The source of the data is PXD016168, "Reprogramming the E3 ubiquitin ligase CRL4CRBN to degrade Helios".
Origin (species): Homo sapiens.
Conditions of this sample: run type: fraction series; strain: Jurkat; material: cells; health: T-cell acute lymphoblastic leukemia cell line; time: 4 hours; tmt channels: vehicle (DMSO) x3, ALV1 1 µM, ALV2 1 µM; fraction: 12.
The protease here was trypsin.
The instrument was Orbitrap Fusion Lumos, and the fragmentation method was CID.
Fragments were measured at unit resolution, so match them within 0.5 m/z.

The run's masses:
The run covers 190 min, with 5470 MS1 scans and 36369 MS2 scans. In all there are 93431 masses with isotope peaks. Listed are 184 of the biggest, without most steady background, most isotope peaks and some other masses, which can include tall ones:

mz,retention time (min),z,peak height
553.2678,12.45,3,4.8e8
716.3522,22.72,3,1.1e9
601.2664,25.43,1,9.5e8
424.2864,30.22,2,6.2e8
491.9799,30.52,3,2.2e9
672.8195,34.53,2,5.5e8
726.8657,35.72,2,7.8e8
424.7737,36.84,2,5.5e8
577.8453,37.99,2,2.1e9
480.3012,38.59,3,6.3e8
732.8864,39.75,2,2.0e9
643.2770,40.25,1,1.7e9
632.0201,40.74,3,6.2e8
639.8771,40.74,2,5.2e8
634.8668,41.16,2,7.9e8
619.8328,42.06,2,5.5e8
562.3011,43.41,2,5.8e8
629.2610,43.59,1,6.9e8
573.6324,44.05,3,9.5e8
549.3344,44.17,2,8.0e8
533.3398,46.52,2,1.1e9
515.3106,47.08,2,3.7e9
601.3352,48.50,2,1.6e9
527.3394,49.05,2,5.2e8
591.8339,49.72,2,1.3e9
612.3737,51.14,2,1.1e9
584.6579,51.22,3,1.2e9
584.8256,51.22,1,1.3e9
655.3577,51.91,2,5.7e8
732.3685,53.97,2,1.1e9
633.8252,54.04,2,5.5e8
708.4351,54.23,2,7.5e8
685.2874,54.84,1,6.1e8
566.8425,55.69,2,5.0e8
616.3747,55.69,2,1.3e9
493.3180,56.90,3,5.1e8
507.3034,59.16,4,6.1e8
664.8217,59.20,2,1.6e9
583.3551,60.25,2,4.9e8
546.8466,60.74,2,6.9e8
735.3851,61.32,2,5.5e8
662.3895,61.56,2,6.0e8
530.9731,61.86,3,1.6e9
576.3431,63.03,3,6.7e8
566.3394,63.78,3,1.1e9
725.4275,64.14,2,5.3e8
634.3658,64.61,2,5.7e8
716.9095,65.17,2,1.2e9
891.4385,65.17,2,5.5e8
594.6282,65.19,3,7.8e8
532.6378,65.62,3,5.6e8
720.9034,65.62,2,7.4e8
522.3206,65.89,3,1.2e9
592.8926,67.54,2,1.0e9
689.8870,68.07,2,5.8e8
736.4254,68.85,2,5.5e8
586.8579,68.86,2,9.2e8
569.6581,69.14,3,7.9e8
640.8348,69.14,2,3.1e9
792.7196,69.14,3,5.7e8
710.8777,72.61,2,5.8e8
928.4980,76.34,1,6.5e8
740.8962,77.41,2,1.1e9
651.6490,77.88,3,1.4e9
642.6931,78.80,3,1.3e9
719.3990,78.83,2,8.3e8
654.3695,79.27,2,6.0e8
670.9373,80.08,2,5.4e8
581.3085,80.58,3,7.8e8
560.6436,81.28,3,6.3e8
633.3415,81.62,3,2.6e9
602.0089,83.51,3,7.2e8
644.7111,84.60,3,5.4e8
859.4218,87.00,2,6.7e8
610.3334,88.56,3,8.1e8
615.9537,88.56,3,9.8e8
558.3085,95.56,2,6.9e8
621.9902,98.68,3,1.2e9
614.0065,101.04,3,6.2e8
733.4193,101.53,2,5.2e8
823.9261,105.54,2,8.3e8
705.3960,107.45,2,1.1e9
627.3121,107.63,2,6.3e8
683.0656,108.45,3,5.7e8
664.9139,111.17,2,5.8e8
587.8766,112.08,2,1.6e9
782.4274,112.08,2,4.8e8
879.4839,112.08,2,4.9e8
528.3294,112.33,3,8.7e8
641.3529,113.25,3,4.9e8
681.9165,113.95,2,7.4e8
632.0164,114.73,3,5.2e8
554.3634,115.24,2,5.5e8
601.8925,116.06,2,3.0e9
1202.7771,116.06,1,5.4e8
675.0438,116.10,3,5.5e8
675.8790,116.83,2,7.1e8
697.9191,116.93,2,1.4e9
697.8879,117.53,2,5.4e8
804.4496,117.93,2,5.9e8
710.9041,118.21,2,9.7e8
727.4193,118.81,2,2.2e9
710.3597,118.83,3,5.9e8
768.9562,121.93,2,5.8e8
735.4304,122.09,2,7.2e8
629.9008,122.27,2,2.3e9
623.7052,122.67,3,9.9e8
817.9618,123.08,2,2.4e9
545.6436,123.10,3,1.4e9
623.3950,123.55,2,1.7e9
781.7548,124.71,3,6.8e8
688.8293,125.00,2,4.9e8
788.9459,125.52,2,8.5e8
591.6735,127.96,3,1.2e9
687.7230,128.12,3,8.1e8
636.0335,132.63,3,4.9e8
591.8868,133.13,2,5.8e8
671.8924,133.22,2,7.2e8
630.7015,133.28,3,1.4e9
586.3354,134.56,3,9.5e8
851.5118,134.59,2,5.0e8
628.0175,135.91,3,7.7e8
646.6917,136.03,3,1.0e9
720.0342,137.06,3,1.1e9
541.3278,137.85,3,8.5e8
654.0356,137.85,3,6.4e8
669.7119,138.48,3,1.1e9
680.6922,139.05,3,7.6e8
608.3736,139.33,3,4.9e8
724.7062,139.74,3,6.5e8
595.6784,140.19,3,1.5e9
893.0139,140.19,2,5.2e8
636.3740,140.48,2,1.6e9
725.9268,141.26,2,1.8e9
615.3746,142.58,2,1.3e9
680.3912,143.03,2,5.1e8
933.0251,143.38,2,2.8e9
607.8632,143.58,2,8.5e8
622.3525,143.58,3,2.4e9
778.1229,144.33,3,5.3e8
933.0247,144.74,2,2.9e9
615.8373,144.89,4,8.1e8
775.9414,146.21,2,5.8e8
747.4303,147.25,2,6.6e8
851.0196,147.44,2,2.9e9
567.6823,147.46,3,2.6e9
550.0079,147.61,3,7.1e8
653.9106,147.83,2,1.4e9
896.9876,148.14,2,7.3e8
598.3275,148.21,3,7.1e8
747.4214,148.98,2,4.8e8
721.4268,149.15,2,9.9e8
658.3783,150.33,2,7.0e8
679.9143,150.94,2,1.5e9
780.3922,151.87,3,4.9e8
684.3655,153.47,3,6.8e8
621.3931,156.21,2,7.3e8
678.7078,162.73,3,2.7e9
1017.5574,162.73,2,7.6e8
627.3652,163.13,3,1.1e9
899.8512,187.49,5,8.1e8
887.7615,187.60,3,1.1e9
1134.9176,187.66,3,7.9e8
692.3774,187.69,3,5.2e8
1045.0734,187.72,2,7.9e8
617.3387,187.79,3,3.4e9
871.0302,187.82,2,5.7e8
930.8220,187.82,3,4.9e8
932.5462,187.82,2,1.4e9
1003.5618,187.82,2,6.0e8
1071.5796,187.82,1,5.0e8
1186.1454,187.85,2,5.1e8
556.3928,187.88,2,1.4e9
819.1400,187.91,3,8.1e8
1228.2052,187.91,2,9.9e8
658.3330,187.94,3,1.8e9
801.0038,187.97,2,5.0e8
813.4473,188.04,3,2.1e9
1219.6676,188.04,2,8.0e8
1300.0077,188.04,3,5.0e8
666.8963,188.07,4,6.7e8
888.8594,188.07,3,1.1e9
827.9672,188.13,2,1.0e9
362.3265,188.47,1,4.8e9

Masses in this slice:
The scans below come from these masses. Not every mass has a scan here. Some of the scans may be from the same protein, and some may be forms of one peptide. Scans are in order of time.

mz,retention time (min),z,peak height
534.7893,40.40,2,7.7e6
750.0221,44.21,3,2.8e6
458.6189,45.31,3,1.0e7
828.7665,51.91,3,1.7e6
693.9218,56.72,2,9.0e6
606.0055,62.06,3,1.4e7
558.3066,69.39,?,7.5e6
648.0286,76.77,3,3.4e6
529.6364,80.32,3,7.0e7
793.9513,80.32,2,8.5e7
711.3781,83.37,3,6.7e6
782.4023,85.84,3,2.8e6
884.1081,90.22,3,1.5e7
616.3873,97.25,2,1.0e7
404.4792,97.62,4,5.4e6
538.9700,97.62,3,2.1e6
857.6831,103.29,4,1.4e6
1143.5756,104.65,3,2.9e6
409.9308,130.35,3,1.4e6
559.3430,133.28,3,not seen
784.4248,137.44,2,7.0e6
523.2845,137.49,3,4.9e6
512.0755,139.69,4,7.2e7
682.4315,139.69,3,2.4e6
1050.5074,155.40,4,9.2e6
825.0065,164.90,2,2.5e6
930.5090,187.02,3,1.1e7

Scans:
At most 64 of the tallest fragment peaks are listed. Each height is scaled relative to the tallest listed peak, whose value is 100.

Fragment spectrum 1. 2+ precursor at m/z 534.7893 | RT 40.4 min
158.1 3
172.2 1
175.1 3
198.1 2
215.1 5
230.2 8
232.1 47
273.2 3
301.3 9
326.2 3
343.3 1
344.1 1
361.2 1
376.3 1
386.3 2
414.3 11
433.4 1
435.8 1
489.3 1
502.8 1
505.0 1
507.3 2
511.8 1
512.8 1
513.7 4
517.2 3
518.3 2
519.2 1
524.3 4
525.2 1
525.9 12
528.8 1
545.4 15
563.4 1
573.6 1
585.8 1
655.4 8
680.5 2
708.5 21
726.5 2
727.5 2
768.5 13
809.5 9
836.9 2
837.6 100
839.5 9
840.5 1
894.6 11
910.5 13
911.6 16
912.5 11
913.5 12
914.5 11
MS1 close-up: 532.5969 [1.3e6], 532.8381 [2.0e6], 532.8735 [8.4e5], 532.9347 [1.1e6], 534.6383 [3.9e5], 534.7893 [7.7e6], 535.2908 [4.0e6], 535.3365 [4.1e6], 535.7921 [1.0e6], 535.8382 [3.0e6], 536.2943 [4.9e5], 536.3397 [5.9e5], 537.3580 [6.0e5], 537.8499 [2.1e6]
What it could be:
1. [+229.1629]-ALMYEGR: 99%
Peak labels:
158.1 → y1-NH3
175.1 → y1
215.1 → y2-NH3
232.1 → y2
273.2 → a1
301.3 → b1
361.2 → y3
414.3 → b2
507.3 → y4-NH3
524.3 → y4
525.2 → y4 13C
525.9 → parent-H2O++
545.4 → b3
655.4 → y5
680.5 → a4
708.5 → b4
768.5 → y6
809.5 → a5
837.6 → b5
894.6 → b6

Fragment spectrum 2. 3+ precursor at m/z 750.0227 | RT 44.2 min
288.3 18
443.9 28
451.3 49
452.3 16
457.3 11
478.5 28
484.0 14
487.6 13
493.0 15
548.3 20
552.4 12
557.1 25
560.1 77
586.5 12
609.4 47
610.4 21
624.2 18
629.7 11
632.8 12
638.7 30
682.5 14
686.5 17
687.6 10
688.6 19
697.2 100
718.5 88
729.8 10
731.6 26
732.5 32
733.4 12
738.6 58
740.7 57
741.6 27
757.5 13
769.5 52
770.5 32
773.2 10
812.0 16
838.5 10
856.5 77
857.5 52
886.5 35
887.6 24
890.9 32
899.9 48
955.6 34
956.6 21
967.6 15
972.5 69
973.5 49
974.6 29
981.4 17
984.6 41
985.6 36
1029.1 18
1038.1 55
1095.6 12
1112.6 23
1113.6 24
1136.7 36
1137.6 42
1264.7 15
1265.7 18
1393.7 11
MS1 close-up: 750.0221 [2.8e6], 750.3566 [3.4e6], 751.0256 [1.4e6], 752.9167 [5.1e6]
What it could be:
1. [+229.1629]-VQEGNESYQQSC[+57.0215]GTYLR: 99%
Peak labels:
288.3 → y2
451.3 → y3
452.3 → y3 13C
457.3 → b2
484.0 → y8-H2O++
493.0 → y8++
552.4 → y4
557.1 → y9++
560.1 → b8-H2O++
586.5 → b3
609.4 → y5
610.4 → y5 13C
632.8 → b9++
638.7 → y10++
697.2 → b10++
731.6 → b11-H2O++
740.7 → b11++
757.5 → b5
769.5 → y6
770.5 → y6 13C
838.5 → y7-H2O
856.5 → y7
857.5 → y7 13C
886.5 → b6
887.6 → b6 13C
899.9 → b14++
955.6 → b7-H2O
956.6 → b7-H2O 13C
967.6 → y8-NH3
981.4 → b15++
984.6 → y8
1095.6 → y9-NH3
1112.6 → y9
1136.7 → b8
1264.7 → b9

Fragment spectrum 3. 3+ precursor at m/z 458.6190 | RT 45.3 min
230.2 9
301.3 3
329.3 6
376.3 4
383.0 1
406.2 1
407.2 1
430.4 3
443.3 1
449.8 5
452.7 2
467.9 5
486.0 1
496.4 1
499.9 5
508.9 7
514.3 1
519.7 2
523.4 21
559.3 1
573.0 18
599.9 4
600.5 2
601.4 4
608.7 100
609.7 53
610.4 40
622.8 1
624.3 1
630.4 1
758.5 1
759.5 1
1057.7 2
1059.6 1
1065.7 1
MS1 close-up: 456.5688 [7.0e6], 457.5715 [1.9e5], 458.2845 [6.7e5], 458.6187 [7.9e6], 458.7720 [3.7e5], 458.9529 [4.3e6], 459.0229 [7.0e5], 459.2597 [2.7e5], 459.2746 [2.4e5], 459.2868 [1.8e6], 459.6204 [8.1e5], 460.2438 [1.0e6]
What it could be: no peptide assigned

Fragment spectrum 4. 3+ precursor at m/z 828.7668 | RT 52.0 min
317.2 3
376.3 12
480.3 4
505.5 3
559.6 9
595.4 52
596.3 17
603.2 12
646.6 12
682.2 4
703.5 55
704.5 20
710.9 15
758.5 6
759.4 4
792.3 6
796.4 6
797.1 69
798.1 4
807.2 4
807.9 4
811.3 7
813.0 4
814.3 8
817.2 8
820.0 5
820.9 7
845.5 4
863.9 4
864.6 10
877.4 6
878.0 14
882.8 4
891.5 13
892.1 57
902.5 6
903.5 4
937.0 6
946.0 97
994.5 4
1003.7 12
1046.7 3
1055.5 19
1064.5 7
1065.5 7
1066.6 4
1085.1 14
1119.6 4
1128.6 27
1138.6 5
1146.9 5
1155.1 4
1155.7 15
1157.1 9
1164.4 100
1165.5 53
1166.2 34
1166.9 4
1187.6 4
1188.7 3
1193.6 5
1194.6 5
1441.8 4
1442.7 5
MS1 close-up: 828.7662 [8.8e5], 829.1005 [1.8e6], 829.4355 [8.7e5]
What it could be:
1. [+229.1629]-SYDYSGYGASSGK[+229.1629]PTEK[+229.1629]: 99%
Peak labels:
317.2 → b1
376.3 → y1
480.3 → b2
505.5 → y2
559.6 → y6++
595.4 → b3
596.3 → b3 13C
603.2 → y7++
646.6 → y8++
682.2 → y9++
703.5 → y4
704.5 → y4 13C
710.9 → y10++
758.5 → b4
792.3 → y11++
820.9 → y12++
845.5 → b5
891.5 → b13++
902.5 → b6
903.5 → b6 13C
946.0 → y14++
1055.5 → b16++
1065.5 → b7
1066.6 → b7 13C
1193.6 → b9
1194.6 → b9 13C

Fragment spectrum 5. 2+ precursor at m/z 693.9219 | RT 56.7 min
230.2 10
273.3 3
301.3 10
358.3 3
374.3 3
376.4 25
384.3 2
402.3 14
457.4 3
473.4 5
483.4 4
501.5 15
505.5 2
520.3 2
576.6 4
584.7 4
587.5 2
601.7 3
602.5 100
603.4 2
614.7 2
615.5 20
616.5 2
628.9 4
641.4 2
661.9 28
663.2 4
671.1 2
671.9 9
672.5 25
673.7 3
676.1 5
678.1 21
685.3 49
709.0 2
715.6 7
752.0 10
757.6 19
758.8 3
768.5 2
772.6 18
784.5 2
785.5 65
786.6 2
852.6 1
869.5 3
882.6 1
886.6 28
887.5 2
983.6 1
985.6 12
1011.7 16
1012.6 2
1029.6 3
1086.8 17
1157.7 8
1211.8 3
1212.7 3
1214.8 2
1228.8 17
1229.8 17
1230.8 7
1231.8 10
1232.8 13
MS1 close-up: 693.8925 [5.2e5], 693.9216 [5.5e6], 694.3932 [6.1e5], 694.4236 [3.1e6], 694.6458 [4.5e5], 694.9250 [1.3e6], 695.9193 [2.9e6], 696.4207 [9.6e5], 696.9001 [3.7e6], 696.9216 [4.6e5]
What it could be:
1. [+229.1629]-ATVNGLPEK[+229.1629]: 99%
Peak labels:
273.3 → a1
301.3 → b1
374.3 → a2
376.4 → y1
384.3 → b2-H2O
402.3 → b2
473.4 → a3
483.4 → b3-H2O
501.5 → b3
505.5 → y2
602.5 → y3
603.4 → y3 13C
615.5 → b4
616.5 → b4 13C
672.5 → b5
673.7 → b5 13C
685.3 → parent-H2O++
715.6 → y4
757.6 → a6
768.5 → b6-NH3
772.6 → y5
785.5 → b6
786.6 → b6 13C
869.5 → y6-NH3
882.6 → b7
886.6 → y6
887.5 → y6 13C
985.6 → y7
1011.7 → b8
1012.6 → b8 13C
1086.8 → y8

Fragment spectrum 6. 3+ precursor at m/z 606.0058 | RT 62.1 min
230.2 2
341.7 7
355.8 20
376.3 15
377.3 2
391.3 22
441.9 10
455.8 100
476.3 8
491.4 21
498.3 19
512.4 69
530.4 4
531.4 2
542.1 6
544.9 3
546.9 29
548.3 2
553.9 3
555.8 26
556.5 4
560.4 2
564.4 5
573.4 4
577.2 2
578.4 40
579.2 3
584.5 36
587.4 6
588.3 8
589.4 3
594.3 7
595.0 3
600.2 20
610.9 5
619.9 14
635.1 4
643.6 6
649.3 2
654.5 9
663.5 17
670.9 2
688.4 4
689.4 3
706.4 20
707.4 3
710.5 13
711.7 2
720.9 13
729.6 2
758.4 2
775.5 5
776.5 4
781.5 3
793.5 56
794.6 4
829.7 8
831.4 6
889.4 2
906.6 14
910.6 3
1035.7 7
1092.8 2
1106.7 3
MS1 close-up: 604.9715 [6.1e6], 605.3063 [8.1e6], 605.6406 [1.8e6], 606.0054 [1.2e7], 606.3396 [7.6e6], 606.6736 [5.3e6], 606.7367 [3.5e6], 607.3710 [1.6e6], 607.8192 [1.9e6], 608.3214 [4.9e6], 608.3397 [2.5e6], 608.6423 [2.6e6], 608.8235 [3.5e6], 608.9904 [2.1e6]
What it could be:
1. [+229.1629]-VFPHAEISQSDK[+229.1629]: 99%
Peak labels:
355.8 → b4++
376.3 → y1
377.3 → y1 13C
391.3 → b5++
455.8 → b6++
476.3 → b2
491.4 → y2
512.4 → b7++
546.9 → b8-H2O++
553.9 → y8++
555.8 → b8++
560.4 → y3-H2O
573.4 → b3
578.4 → y3
579.2 → y3 13C
600.2 → parent-H2O+++
619.9 → b9++
654.5 → b10-H2O++
663.5 → b10++
670.9 → y10++
688.4 → y4-H2O
706.4 → y4
707.4 → y4 13C
710.5 → b4
711.7 → b4 13C
720.9 → b11++
775.5 → y5-H2O
781.5 → b5
793.5 → y5
794.6 → y5 13C
906.6 → y6
910.6 → b6
1035.7 → y7
1092.8 → b8-H2O
1106.7 → y8

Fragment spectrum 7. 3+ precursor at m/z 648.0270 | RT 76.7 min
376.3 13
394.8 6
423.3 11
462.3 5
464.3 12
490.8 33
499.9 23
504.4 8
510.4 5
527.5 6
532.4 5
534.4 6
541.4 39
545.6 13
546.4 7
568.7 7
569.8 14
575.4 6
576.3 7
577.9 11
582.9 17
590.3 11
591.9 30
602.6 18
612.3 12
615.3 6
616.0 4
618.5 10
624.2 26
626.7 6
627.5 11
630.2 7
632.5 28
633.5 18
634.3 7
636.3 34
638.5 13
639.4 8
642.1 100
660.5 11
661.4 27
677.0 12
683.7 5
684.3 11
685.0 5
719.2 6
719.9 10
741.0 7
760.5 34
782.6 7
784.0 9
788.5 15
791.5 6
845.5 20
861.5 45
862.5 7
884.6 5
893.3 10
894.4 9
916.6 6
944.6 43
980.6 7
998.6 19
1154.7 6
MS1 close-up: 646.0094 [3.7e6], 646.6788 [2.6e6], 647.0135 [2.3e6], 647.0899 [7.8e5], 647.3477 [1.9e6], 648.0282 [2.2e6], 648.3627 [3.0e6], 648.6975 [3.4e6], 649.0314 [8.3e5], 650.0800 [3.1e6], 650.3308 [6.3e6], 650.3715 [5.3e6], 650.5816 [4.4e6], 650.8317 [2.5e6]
What it could be:
1. [+229.1629]-SFPVQGVHTVAQTVSR: 99%
Peak labels:
462.3 → y4
464.3 → b2
490.8 → y9-H2O++
499.9 → y9++
532.4 → b8-H2O++
541.4 → b8++
577.9 → y11++
582.9 → b9-H2O++
590.3 → y5
591.9 → b9++
632.5 → a4 or b10-H2O++
660.5 → b4
661.4 → y6
677.0 → b11++
741.0 → b12++
760.5 → y7
782.6 → b13-H2O++
788.5 → b5
791.5 → b13++
845.5 → b6
861.5 → y8
862.5 → y8 13C
884.6 → b15++
916.6 → a7
944.6 → b7
980.6 → y9-H2O
998.6 → y9
1154.7 → y11

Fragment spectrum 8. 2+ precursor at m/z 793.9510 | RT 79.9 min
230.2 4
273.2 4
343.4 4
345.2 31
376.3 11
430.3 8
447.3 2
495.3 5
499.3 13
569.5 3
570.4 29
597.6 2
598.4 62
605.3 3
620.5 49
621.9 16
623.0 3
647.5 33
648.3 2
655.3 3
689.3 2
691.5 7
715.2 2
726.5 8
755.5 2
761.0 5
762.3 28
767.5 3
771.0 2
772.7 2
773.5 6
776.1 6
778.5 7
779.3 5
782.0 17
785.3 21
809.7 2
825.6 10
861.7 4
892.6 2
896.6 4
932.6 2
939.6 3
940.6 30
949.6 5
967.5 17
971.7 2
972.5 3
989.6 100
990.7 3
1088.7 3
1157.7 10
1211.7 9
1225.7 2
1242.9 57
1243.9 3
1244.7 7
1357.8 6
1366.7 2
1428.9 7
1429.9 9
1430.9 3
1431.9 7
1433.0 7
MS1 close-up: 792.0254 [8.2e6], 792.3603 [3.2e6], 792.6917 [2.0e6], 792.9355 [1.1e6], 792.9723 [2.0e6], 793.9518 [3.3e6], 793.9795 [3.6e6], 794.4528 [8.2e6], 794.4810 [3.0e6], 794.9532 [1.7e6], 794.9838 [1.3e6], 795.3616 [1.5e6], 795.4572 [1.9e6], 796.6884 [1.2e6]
What it could be:
1. [+229.1629]-DPGVPNSAPFK[+229.1629]: 99%
Peak labels:
345.2 → b1
376.3 → y1
495.3 → y7++
499.3 → b3
570.4 → a4
598.4 → b4
620.5 → y3
621.9 → y10++
691.5 → y4
778.5 → y5
785.3 → parent-H2O++
892.6 → y6
896.6 → b7
939.6 → a8
949.6 → b8-H2O
967.5 → b8
971.7 → y7-H2O
972.5 → y7-NH3
989.6 → y7
990.7 → y7 13C
1088.7 → y8
1211.7 → b10
1225.7 → y10-NH3
1242.9 → y10
1243.9 → y10 13C

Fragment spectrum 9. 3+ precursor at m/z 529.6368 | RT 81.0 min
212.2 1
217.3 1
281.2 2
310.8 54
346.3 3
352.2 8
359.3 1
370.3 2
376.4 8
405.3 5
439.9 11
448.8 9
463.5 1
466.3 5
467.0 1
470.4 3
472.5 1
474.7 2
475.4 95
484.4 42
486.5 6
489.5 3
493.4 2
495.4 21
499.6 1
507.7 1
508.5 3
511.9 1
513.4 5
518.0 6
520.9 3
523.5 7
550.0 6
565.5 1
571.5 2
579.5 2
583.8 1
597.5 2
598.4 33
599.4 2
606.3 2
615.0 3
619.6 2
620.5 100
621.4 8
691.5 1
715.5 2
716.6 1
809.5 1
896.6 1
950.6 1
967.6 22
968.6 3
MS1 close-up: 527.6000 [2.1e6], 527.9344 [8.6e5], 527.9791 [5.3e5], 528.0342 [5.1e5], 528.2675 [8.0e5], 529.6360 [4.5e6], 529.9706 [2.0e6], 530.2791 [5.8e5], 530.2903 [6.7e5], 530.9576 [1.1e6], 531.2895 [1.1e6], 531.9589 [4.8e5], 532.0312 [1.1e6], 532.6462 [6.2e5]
Same neutral mass as scan 8, in a different charge state. The peaks in common include scan 8's b4, b8, y1, y3 and y7++.
What it could be:
1. [+229.1629]-DPGVPNSAPFK[+229.1629]: 99%
Peak labels:
310.8 → y3++
346.3 → y4++
376.4 → y1
405.3 → b6++
439.9 → b7-H2O++
448.8 → b7++
475.4 → b8-H2O++
484.4 → b8++
486.5 → y7-H2O++
495.4 → y7++
523.5 → y2
598.4 → b4
599.4 → b4 13C
606.3 → b10++
620.5 → y3
621.4 → y3 13C
809.5 → b6
967.6 → b8
968.6 → b8 13C

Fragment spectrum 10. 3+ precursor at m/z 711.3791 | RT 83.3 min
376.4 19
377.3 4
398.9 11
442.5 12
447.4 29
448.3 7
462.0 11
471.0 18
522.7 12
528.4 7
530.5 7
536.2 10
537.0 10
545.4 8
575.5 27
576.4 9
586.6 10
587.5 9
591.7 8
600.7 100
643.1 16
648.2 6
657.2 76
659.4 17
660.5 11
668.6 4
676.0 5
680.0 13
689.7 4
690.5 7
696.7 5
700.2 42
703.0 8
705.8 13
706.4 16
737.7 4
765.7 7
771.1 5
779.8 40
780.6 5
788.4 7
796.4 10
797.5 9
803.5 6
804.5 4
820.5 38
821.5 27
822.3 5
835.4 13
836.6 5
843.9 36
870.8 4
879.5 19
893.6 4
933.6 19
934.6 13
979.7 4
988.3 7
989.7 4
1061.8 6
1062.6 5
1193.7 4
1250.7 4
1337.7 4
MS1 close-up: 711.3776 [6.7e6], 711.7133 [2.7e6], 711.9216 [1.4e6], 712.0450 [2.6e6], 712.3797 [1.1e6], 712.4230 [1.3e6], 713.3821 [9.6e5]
What it could be:
1. [+229.1629]-AGAVMHSGMQINMQAK[+229.1629]: 99%
Peak labels:
376.4 → y1
377.3 → y1 13C
398.9 → b6++
442.5 → b7++
447.4 → y2
448.3 → y2 13C
462.0 → b8-H2O++
471.0 → b8++
528.4 → b4
536.2 → b9++
575.5 → y3
576.4 → y3 13C
600.7 → b10++
657.2 → b11++
659.4 → b5
705.8 → parent-H2O+++
706.4 → y4
737.7 → y11++
779.8 → b13++
796.4 → b6
820.5 → y5
843.9 → b14++
933.6 → y6
934.6 → y6 13C
1061.8 → y7
1062.6 → y7 13C

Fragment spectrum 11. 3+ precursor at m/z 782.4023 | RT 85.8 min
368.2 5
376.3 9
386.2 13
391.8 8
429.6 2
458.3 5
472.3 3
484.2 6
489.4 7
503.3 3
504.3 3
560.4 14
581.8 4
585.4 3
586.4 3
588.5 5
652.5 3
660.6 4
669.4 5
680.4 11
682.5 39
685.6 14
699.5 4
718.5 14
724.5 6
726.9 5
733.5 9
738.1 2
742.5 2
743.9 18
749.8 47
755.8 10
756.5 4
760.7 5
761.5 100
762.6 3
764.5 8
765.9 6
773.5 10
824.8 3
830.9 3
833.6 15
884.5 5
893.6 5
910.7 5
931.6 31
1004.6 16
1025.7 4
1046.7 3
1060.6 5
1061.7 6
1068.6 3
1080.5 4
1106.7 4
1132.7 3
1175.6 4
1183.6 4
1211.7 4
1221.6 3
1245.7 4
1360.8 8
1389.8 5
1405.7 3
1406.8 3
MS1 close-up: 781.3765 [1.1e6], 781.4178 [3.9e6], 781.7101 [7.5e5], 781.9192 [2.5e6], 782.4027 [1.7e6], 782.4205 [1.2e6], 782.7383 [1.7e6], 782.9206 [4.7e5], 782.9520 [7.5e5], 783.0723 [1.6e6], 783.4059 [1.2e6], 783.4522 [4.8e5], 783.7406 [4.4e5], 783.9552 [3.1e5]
What it could be:
1. [+229.1629]-SS[+79.9663]PVPYQDHDQPPVLK[+229.1629]: 85%
2. [+229.1629]-S[+79.9663]SPVPYQDHDQPPVLK[+229.1629]: 10%
Peak labels under the best match:
376.3 → y1
386.2 → b2-H3PO4
391.8 → y5++
472.3 → y2-NH3
484.2 → b2
489.4 → y2
581.8 → y8++
588.5 → y3
669.4 → b10-H3PO4++
680.4 → b4
685.6 → y4
718.5 → b10++
733.5 → b11-H3PO4++
749.8 → parent-H3PO4+++
764.5 → y5-H2O
773.5 → b11-H2O++
833.6 → y12++
893.6 → y6-NH3
910.7 → y6
931.6 → y14++
1025.7 → y7
1068.6 → b7
1183.6 → b8
1405.7 → y10
1406.8 → y10 13C

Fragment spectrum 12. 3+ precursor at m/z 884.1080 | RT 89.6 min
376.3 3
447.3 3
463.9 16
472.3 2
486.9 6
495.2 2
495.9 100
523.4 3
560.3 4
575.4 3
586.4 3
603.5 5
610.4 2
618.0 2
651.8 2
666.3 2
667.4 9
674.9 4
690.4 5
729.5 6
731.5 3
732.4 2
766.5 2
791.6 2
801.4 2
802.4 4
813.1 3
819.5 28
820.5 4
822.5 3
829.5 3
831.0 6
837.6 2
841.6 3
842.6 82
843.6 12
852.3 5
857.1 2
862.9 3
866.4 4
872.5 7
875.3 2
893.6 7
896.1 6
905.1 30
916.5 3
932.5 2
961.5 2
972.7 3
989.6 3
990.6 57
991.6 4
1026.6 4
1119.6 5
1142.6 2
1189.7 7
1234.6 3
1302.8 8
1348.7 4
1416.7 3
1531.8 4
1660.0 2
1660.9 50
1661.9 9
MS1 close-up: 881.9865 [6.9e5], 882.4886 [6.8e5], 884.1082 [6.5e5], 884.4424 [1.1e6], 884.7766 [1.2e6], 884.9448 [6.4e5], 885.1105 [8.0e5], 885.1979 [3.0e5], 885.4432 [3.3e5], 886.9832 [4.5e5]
What it could be:
1. [+229.1629]-NQQEIPSYLNDEPPEGSM[+15.9949]K[+229.1629]: 99%
Peak labels:
376.3 → y1
447.3 → y6++
472.3 → b2
495.9 → y7++
523.4 → y2
560.3 → y8++
610.4 → y3
618.0 → y9++
667.4 → y4
674.9 → y10++
729.5 → b4
731.5 → y11++
766.5 → b11++
813.1 → y12++
831.0 → b12++
842.6 → b5
843.6 → b5 13C
893.6 → y6
905.1 → y14++
961.5 → y15++
972.7 → y7-H2O
990.6 → y7
991.6 → y7 13C
1026.6 → b7
1119.6 → y8
1189.7 → b8
1234.6 → y9
1302.8 → b9
1348.7 → y10
1416.7 → b10
1531.8 → b11
1660.9 → b12
1661.9 → b12 13C

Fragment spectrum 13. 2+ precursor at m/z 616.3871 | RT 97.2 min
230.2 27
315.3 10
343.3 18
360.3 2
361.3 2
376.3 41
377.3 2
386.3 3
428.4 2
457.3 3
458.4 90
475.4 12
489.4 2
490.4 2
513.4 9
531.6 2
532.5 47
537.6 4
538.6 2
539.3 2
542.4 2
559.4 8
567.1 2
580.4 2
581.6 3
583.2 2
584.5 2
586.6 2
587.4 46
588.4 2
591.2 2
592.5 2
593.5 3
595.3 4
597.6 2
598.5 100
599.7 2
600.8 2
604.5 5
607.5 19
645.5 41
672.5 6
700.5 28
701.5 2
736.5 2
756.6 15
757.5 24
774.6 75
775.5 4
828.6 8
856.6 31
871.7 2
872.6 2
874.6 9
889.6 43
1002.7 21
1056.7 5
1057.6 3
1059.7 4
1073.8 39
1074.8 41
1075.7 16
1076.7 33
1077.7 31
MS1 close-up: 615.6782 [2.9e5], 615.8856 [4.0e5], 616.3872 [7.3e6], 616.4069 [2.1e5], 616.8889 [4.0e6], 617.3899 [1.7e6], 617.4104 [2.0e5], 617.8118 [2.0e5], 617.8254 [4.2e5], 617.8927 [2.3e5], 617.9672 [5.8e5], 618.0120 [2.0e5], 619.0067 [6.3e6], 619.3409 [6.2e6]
What it could be:
1. [+229.1629]-LDELGVK[+229.1629]: 99%
Peak labels:
315.3 → a1
343.3 → b1
376.3 → y1
377.3 → y1 13C
458.4 → b2
475.4 → y2
532.5 → y3
559.4 → a3
587.4 → b3
588.4 → b3 13C
607.5 → parent-H2O++
645.5 → y4
672.5 → a4
700.5 → b4
701.5 → b4 13C
756.6 → y5-H2O
757.5 → b5
774.6 → y5
775.5 → y5 13C
828.6 → a6
856.6 → b6
871.7 → y6-H2O
889.6 → y6

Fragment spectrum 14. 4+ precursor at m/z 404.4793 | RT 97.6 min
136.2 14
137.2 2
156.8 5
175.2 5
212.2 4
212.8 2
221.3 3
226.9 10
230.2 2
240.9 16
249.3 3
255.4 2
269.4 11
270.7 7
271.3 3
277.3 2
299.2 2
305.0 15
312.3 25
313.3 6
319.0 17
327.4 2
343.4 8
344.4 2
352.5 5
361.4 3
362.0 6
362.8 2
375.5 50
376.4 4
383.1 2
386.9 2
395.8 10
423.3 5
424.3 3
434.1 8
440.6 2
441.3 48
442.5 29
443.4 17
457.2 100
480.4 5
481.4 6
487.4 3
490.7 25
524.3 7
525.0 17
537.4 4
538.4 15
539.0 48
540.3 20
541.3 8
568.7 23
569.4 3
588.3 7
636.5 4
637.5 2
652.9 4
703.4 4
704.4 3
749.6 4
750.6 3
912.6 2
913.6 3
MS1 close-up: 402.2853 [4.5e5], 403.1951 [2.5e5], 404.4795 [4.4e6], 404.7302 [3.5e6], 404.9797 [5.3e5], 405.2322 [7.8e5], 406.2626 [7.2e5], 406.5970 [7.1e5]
What it could be:
1. [+229.1629]-IHGVLYYVEHR: 99%
Peak labels:
136.2 → Imm-Y
156.8 → y2++
175.2 → y1
221.3 → y3++
240.9 → b2++
269.4 → b3++
312.3 → y2
319.0 → b4++
343.4 → b1
352.5 → y5++
375.5 → b5++
423.3 → y3-H2O
434.1 → y6++
441.3 → y3
457.2 → b6++
480.4 → b2
490.7 → y7++
537.4 → b3
538.4 → b7++
540.3 → y4
541.3 → y4 13C
568.7 → y9++
636.5 → b4
637.5 → b4 13C
703.4 → y5
749.6 → b5
912.6 → b6

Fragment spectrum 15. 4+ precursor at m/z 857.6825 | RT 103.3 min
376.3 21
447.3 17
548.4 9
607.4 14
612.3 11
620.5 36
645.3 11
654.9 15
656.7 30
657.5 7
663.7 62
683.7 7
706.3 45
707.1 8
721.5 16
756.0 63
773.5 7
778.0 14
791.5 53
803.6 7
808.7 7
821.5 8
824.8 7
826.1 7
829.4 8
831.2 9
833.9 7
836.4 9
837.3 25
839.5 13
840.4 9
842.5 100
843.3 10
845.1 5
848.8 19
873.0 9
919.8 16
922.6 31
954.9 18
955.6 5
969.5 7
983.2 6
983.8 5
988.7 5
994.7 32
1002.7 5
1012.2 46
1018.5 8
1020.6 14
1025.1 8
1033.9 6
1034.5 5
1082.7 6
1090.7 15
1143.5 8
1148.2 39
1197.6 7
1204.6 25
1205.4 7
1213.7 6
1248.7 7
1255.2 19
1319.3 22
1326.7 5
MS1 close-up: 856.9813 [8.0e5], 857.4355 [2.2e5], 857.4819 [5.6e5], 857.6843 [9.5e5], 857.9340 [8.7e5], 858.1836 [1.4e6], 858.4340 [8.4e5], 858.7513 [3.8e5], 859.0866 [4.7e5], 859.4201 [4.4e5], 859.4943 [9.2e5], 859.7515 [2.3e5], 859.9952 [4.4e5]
What it could be:
1. [+229.1629]-TSNHVGN[+0.9840]GEISPMEPQGTLDITQQDTAK[+229.1629]: 80%
2. [+229.1629]-TSN[+0.9840]HVGNGEISPMEPQGTLDITQQDTAK[+229.1629]: 15%
Peak labels under the best match:
376.3 → y1
447.3 → y2
548.4 → y3
620.5 → b10++
645.3 → y4-H2O
773.5 → y5-H2O
778.0 → b13++
791.5 → y5
842.5 → b14++
873.0 → y14++
954.9 → b16++
983.8 → b17++
1020.6 → y7
1025.1 → b18-H2O++
1090.7 → b19++
1148.2 → b20++
1204.6 → b21++
1248.7 → y9
1255.2 → b22++
1319.3 → b23++
1326.7 → b11

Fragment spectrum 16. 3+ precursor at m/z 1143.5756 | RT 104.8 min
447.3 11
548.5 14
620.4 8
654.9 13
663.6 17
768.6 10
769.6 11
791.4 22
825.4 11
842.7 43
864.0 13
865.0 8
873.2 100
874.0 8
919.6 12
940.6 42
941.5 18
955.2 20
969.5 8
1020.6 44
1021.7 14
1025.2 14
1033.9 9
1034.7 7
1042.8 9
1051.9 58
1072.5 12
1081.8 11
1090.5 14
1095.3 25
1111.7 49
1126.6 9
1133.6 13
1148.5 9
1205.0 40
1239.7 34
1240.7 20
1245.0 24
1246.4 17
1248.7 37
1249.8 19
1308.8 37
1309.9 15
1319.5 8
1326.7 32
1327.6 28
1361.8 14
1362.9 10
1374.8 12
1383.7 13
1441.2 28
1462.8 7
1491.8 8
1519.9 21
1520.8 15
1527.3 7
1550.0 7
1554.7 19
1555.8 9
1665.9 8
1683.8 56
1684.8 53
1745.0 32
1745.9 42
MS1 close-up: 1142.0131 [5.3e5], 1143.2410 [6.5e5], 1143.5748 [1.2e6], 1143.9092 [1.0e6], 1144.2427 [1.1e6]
What it could be:
1. [+229.1629]-TSNHVGN[+0.9840]GEISPMEPQGTLDITQQDTAK[+229.1629] picked at isotope +1: 85%
2. [+229.1629]-TSN[+0.9840]HVGNGEISPMEPQGTLDITQQDTAK[+229.1629] picked at isotope +1: 5%
Peak labels under the best match:
447.3 → y2
548.5 → y3
620.4 → b10++
663.6 → y4
768.6 → b5
791.4 → y5
825.4 → b6
842.7 → b14++
864.0 → y14-H2O++
873.2 → y14++
919.6 → y6
940.6 → b7
941.5 → b7 13C
955.2 → b16++
969.5 → a8
1020.6 → y7
1021.7 → y7 13C
1025.2 → b18-H2O++
1042.8 → y17-H2O++
1051.9 → y17++
1090.5 → b19++
1095.3 → y18++
1126.6 → b9
1133.6 → y8
1148.5 → b20++
1205.0 → b21++
1239.7 → b10
1240.7 → b10 13C
1245.0 → y21++
1248.7 → y9
1249.8 → y9 13C
1308.8 → b11-H2O
1309.9 → b11-H2O 13C
1319.5 → b23++
1326.7 → b11
1327.6 → b11 13C
1361.8 → y10
1362.9 → y10 13C
1462.8 → y11
1519.9 → y12
1520.8 → y12 13C
1554.7 → b13
1555.8 → b13 13C
1665.9 → b14-H2O
1683.8 → b14
1684.8 → b14 13C
1745.0 → y14
1745.9 → y14 13C

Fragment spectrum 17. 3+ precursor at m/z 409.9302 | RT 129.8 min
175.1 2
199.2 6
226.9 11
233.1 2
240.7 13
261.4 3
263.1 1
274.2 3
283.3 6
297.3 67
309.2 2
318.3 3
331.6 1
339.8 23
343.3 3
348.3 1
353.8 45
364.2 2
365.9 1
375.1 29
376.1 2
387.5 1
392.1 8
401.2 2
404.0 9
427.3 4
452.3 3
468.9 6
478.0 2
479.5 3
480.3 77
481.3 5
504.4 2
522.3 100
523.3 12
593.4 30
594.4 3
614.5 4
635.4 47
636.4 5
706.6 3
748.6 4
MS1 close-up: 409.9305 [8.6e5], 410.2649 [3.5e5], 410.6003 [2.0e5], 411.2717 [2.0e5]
What it could be:
1. [+229.1629]-LHLLFTVR: 99%
Peak labels:
240.7 → b2++
274.2 → y2
297.3 → b3++
309.2 → y5-H2O++
318.3 → y5++
343.3 → b1
353.8 → b4++
375.1 → y6++
404.0 → parent-H2O+++
427.3 → b5++
452.3 → a2
468.9 → b6-H2O++
478.0 → b6++
480.3 → b2
481.3 → b2 13C
522.3 → y4
523.3 → y4 13C
593.4 → b3
594.4 → b3 13C
635.4 → y5
636.4 → y5 13C
706.6 → b4
748.6 → y6

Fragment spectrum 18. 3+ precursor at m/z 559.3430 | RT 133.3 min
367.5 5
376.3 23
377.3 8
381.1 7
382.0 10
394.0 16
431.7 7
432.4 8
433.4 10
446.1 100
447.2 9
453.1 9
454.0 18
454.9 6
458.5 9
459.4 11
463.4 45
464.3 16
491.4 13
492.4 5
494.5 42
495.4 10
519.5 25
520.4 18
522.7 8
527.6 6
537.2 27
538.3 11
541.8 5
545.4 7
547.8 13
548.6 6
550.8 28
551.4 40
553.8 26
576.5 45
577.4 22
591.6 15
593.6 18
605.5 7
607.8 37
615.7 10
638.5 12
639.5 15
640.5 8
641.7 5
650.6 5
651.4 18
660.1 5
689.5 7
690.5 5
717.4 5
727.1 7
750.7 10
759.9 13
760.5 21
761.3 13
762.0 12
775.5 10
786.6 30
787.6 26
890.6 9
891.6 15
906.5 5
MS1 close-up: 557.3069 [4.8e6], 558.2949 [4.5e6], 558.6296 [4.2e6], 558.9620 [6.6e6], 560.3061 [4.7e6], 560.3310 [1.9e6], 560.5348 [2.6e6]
What it could be:
1. [+229.1629]-RDLFEPILSK[+229.1629]: 99%
Peak labels:
376.3 → y1
377.3 → y1 13C
394.0 → y5++
446.1 → b5++
458.5 → y6++
463.4 → y2
464.3 → y2 13C
494.5 → b6++
550.8 → b7++
576.5 → y3
577.4 → y3 13C
607.8 → b8++
689.5 → y4
786.6 → y5
890.6 → b5

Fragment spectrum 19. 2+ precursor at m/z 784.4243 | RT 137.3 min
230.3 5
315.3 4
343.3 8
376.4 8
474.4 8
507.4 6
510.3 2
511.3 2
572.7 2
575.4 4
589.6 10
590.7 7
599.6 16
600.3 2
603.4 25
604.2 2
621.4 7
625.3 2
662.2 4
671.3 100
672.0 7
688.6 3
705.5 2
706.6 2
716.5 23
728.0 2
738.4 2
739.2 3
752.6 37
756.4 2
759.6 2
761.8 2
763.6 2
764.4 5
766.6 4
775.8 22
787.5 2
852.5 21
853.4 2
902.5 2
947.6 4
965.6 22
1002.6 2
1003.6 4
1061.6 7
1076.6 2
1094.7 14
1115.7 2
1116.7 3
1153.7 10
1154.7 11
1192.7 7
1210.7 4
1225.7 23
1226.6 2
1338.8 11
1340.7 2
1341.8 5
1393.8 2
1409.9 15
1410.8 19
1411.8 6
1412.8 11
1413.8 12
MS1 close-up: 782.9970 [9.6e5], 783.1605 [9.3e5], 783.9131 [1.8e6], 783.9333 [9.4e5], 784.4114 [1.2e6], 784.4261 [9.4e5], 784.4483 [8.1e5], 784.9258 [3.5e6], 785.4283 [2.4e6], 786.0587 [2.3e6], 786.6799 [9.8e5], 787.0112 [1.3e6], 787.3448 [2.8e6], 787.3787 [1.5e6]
What it could be:
1. [+229.1629]-LMELAC[+57.0215]NMK[+229.1629]: 99%
Peak labels:
315.3 → a1
343.3 → b1
376.4 → y1
474.4 → b2
507.4 → y2
575.4 → a3
603.4 → b3
604.2 → b3 13C
621.4 → y3
688.6 → a4
716.5 → b4
764.4 → y4-NH3
775.8 → parent-H2O++
787.5 → b5
852.5 → y5
853.4 → y5 13C
947.6 → b6
965.6 → y6
1061.6 → b7
1076.6 → y7-H2O
1094.7 → y7
1192.7 → b8
1225.7 → y8
1226.6 → y8 13C

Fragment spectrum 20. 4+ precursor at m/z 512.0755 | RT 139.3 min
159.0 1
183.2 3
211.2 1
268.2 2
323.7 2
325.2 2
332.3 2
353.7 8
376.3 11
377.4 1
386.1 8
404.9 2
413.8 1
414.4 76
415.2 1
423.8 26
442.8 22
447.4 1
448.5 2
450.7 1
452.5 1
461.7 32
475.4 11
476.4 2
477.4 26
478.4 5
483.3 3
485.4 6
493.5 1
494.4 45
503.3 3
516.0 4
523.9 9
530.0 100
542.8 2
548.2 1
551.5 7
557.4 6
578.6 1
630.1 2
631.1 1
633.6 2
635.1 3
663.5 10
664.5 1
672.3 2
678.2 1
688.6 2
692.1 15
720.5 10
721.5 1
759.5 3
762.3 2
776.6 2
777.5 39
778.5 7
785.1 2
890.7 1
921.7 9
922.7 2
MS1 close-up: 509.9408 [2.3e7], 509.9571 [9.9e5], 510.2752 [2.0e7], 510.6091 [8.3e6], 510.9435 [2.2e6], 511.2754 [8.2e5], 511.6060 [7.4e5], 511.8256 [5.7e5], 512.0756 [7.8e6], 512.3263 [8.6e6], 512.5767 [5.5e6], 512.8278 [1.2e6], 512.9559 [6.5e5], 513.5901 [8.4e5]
What it could be:
1. [+229.1629]-RPVLLLHPLGGWTK[+229.1629]: 99%
Peak labels:
376.3 → y1
377.4 → y1 13C
386.1 → b8+++
404.9 → b5++
423.8 → b9+++
442.8 → b10+++
461.7 → b6++ or b11+++
477.4 → y2
478.4 → y2 13C
483.3 → b2
485.4 → y7-H2O++
494.4 → y7++
523.9 → b12+++
530.0 → b7++
635.1 → b9++
663.5 → y3
664.5 → y3 13C
692.1 → b11++
720.5 → y4
721.5 → y4 13C
759.5 → y5-H2O
777.5 → y5
778.5 → y5 13C
921.7 → b6
922.7 → b6 13C

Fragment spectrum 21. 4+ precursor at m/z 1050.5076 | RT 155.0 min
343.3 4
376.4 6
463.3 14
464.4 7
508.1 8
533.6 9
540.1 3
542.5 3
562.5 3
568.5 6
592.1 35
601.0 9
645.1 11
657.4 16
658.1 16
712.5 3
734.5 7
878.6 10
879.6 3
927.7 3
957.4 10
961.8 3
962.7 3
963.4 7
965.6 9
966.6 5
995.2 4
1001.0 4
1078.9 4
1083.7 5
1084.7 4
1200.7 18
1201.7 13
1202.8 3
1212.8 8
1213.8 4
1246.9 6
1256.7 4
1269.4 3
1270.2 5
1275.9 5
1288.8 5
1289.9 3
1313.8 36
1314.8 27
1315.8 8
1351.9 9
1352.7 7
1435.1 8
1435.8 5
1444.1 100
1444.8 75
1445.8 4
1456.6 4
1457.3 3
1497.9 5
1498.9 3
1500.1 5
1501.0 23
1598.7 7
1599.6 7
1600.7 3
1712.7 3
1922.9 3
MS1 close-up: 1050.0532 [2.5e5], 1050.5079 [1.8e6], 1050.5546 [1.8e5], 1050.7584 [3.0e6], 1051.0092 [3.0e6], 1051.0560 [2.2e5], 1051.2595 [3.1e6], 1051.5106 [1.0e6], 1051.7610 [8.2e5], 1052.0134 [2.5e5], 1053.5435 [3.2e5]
What it could be:
1. [+229.1629]-LPQSGSQSSVIPSPPEDDEEEDNDEPLLSGSGDVSK[+229.1629]: 90%
Peak labels:
343.3 → b1
376.4 → y1
463.3 → y2
540.1 → y9++
562.5 → y3
568.5 → b3
592.1 → b10-H2O++
601.0 → b10++
645.1 → y11++
657.4 → b11++
712.5 → b5
734.5 → y5
878.6 → y7
879.6 → y7 13C
927.7 → b7
965.6 → y8
966.6 → y8 13C
1083.7 → b9-H2O
1200.7 → b10
1201.7 → b10 13C
1288.8 → y11
1289.9 → y11 13C
1313.8 → b11
1314.8 → b11 13C
1351.9 → y23++
1444.1 → y25++
1497.9 → b13
1498.9 → b13 13C
1500.1 → y26++

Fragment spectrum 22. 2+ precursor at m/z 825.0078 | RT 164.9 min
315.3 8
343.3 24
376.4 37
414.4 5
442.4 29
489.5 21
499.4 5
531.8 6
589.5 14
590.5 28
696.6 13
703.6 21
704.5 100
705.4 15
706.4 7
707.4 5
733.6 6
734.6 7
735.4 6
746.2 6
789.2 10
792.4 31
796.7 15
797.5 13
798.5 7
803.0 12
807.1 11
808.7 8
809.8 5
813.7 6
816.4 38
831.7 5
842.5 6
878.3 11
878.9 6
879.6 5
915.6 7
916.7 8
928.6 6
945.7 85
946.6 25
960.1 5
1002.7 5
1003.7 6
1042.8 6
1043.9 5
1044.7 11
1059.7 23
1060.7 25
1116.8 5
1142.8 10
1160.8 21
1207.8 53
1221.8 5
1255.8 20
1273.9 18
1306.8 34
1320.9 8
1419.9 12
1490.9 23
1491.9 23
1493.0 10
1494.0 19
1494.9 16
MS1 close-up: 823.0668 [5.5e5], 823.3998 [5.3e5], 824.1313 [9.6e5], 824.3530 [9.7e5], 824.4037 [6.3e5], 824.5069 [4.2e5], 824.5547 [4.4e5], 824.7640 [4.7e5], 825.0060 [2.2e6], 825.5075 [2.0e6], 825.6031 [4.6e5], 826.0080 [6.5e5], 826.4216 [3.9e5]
What it could be:
1. [+229.1629]-LVFDNQLTIK[+229.1629]: 99%
Peak labels:
315.3 → a1
343.3 → b1
376.4 → y1
414.4 → a2
442.4 → b2
489.5 → y2
589.5 → b3
590.5 → y3
703.6 → y4
704.5 → b4
705.4 → b4 13C
813.7 → y5-H2O
816.4 → parent-H2O++
831.7 → y5
945.7 → y6
1059.7 → b7
1060.7 → y7
1142.8 → b8-H2O
1160.8 → b8
1207.8 → y8
1255.8 → b9-H2O
1273.9 → b9
1306.8 → y9

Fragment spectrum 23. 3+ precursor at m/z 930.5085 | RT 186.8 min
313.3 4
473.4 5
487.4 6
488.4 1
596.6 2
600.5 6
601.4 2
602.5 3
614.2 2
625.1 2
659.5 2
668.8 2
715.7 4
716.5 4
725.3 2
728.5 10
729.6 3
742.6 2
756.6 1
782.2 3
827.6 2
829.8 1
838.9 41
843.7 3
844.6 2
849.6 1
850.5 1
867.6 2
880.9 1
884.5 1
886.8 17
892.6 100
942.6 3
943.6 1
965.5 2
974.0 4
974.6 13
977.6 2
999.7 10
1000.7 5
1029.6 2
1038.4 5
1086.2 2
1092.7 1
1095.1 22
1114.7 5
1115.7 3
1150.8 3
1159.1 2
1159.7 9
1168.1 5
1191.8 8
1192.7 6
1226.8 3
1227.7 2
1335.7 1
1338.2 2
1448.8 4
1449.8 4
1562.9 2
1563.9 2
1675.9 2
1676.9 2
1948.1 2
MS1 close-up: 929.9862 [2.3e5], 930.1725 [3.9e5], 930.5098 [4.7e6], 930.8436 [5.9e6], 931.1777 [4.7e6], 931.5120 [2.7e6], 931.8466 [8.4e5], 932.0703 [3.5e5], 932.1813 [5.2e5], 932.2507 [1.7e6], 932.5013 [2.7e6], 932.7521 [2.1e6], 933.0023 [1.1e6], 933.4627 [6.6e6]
What it could be:
1. [+229.1629]-GLQGTYQDVGSLNIGDVQLEK[+229.1629]P: 90%
Peak labels:
473.4 → y2
602.5 → y3
782.2 → b13++
838.9 → b14++
843.7 → y5
844.6 → y5 13C
849.6 → b6
892.6 → b21+++
942.6 → y6
943.6 → y6 13C
974.0 → b17++
977.6 → b7
1095.1 → b19++
1114.7 → y8
1115.7 → y8 13C
1159.1 → b20++
1191.8 → b9
1192.7 → b9 13C
1335.7 → b11
1448.8 → b12
1562.9 → b13
1563.9 → b13 13C
1675.9 → b14

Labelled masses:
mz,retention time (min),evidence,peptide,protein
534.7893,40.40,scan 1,[+229.1629]-ALMYEGR,PAPSS1
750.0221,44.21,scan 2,[+229.1629]-VQEGNESYQQSC[+57.0215]GTYLR,CD79A
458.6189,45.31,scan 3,unknown,-
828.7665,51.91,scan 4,[+229.1629]-SYDYSGYGASSGK[+229.1629]PTEK[+229.1629],ABHD17B
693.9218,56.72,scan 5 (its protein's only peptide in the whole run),[+229.1629]-ATVNGLPEK[+229.1629],LAIR1 (rests on one peptide)
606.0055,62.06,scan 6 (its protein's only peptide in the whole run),[+229.1629]-VFPHAEISQSDK[+229.1629],ATAD2B (rests on one peptide)
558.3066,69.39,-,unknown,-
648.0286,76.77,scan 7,[+229.1629]-SFPVQGVHTVAQTVSR,ARID2
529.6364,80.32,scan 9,[+229.1629]-DPGVPNSAPFK[+229.1629],GNL3
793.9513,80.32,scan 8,[+229.1629]-DPGVPNSAPFK[+229.1629],GNL3
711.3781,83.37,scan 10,[+229.1629]-AGAVMHSGMQINMQAK[+229.1629],MAP3K20
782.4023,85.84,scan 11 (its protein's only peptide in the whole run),[+229.1629]-SS[+79.9663]PVPYQDHDQPPVLK[+229.1629] (site uncertain),DOT1L (rests on one peptide)
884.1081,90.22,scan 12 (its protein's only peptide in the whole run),[+229.1629]-NQQEIPSYLNDEPPEGSM[+15.9949]K[+229.1629],TMEM263 (rests on one peptide)
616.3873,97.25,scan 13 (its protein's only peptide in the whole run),[+229.1629]-LDELGVK[+229.1629],DOT1L (rests on one peptide)
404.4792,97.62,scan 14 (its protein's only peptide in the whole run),[+229.1629]-IHGVLYYVEHR,PREPL (rests on one peptide)
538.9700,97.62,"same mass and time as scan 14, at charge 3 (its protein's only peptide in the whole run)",[+229.1629]-IHGVLYYVEHR,PREPL (rests on one peptide)
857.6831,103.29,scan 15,[+229.1629]-TSNHVGN[+0.9840]GEISPMEPQGTLDITQQDTAK[+229.1629] (site uncertain),ARID2
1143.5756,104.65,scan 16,[+229.1629]-TSNHVGN[+0.9840]GEISPMEPQGTLDITQQDTAK[+229.1629] picked at isotope +1,ARID2
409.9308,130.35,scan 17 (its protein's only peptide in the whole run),[+229.1629]-LHLLFTVR,NUDT7 (rests on one peptide)
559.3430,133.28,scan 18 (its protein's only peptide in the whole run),[+229.1629]-RDLFEPILSK[+229.1629],IP6K1 (rests on one peptide)
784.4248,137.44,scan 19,[+229.1629]-LMELAC[+57.0215]NMK[+229.1629],RABGAP1
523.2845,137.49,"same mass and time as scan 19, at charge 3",[+229.1629]-LMELAC[+57.0215]NMK[+229.1629],RABGAP1
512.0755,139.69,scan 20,[+229.1629]-RPVLLLHPLGGWTK[+229.1629],PAPSS1
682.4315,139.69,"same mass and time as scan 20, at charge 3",[+229.1629]-RPVLLLHPLGGWTK[+229.1629],PAPSS1
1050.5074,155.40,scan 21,[+229.1629]-LPQSGSQSSVIPSPPEDDEEEDNDEPLLSGSGDVSK[+229.1629],RABGAP1
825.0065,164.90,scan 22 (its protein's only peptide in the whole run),[+229.1629]-LVFDNQLTIK[+229.1629],CDC6 (rests on one peptide)
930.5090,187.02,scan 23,[+229.1629]-GLQGTYQDVGSLNIGDVQLEK[+229.1629]P,CD79A

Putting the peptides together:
- Scans 1 and 20: 2 peptides of Bifunctional 3'-phosphoadenosine 5'-phosphosulfate synthase 1 (PAPSS1, O43252). These scans cover residues 327-333 and 446-459 of its 624 residues.
- Scans 2 and 23: 2 peptides of B-cell antigen receptor complex-associated protein alpha chain (CD79A, P11912). These scans cover residues 108-124 and 205-226 of its 226 residues.
- Scans 7, 15 and 16: 2 peptides of AT-rich interactive domain-containing protein 2 (ARID2, Q68CP9). These scans cover residues 668-683 and 1381-1408 of its 1835 residues.
- Scans 11 and 13: 2 peptides of Histone-lysine N-methyltransferase, H3 lysine-79 specific (DOT1L, Q8TEK3). These scans cover residues 551-557 and 1152-1167 of its 1537 residues.
- Scans 19 and 21: 2 peptides of Rab GTPase-activating protein 1 (RABGAP1, Q9Y3P9). These scans cover residues 496-531 and 800-808 of its 1069 residues.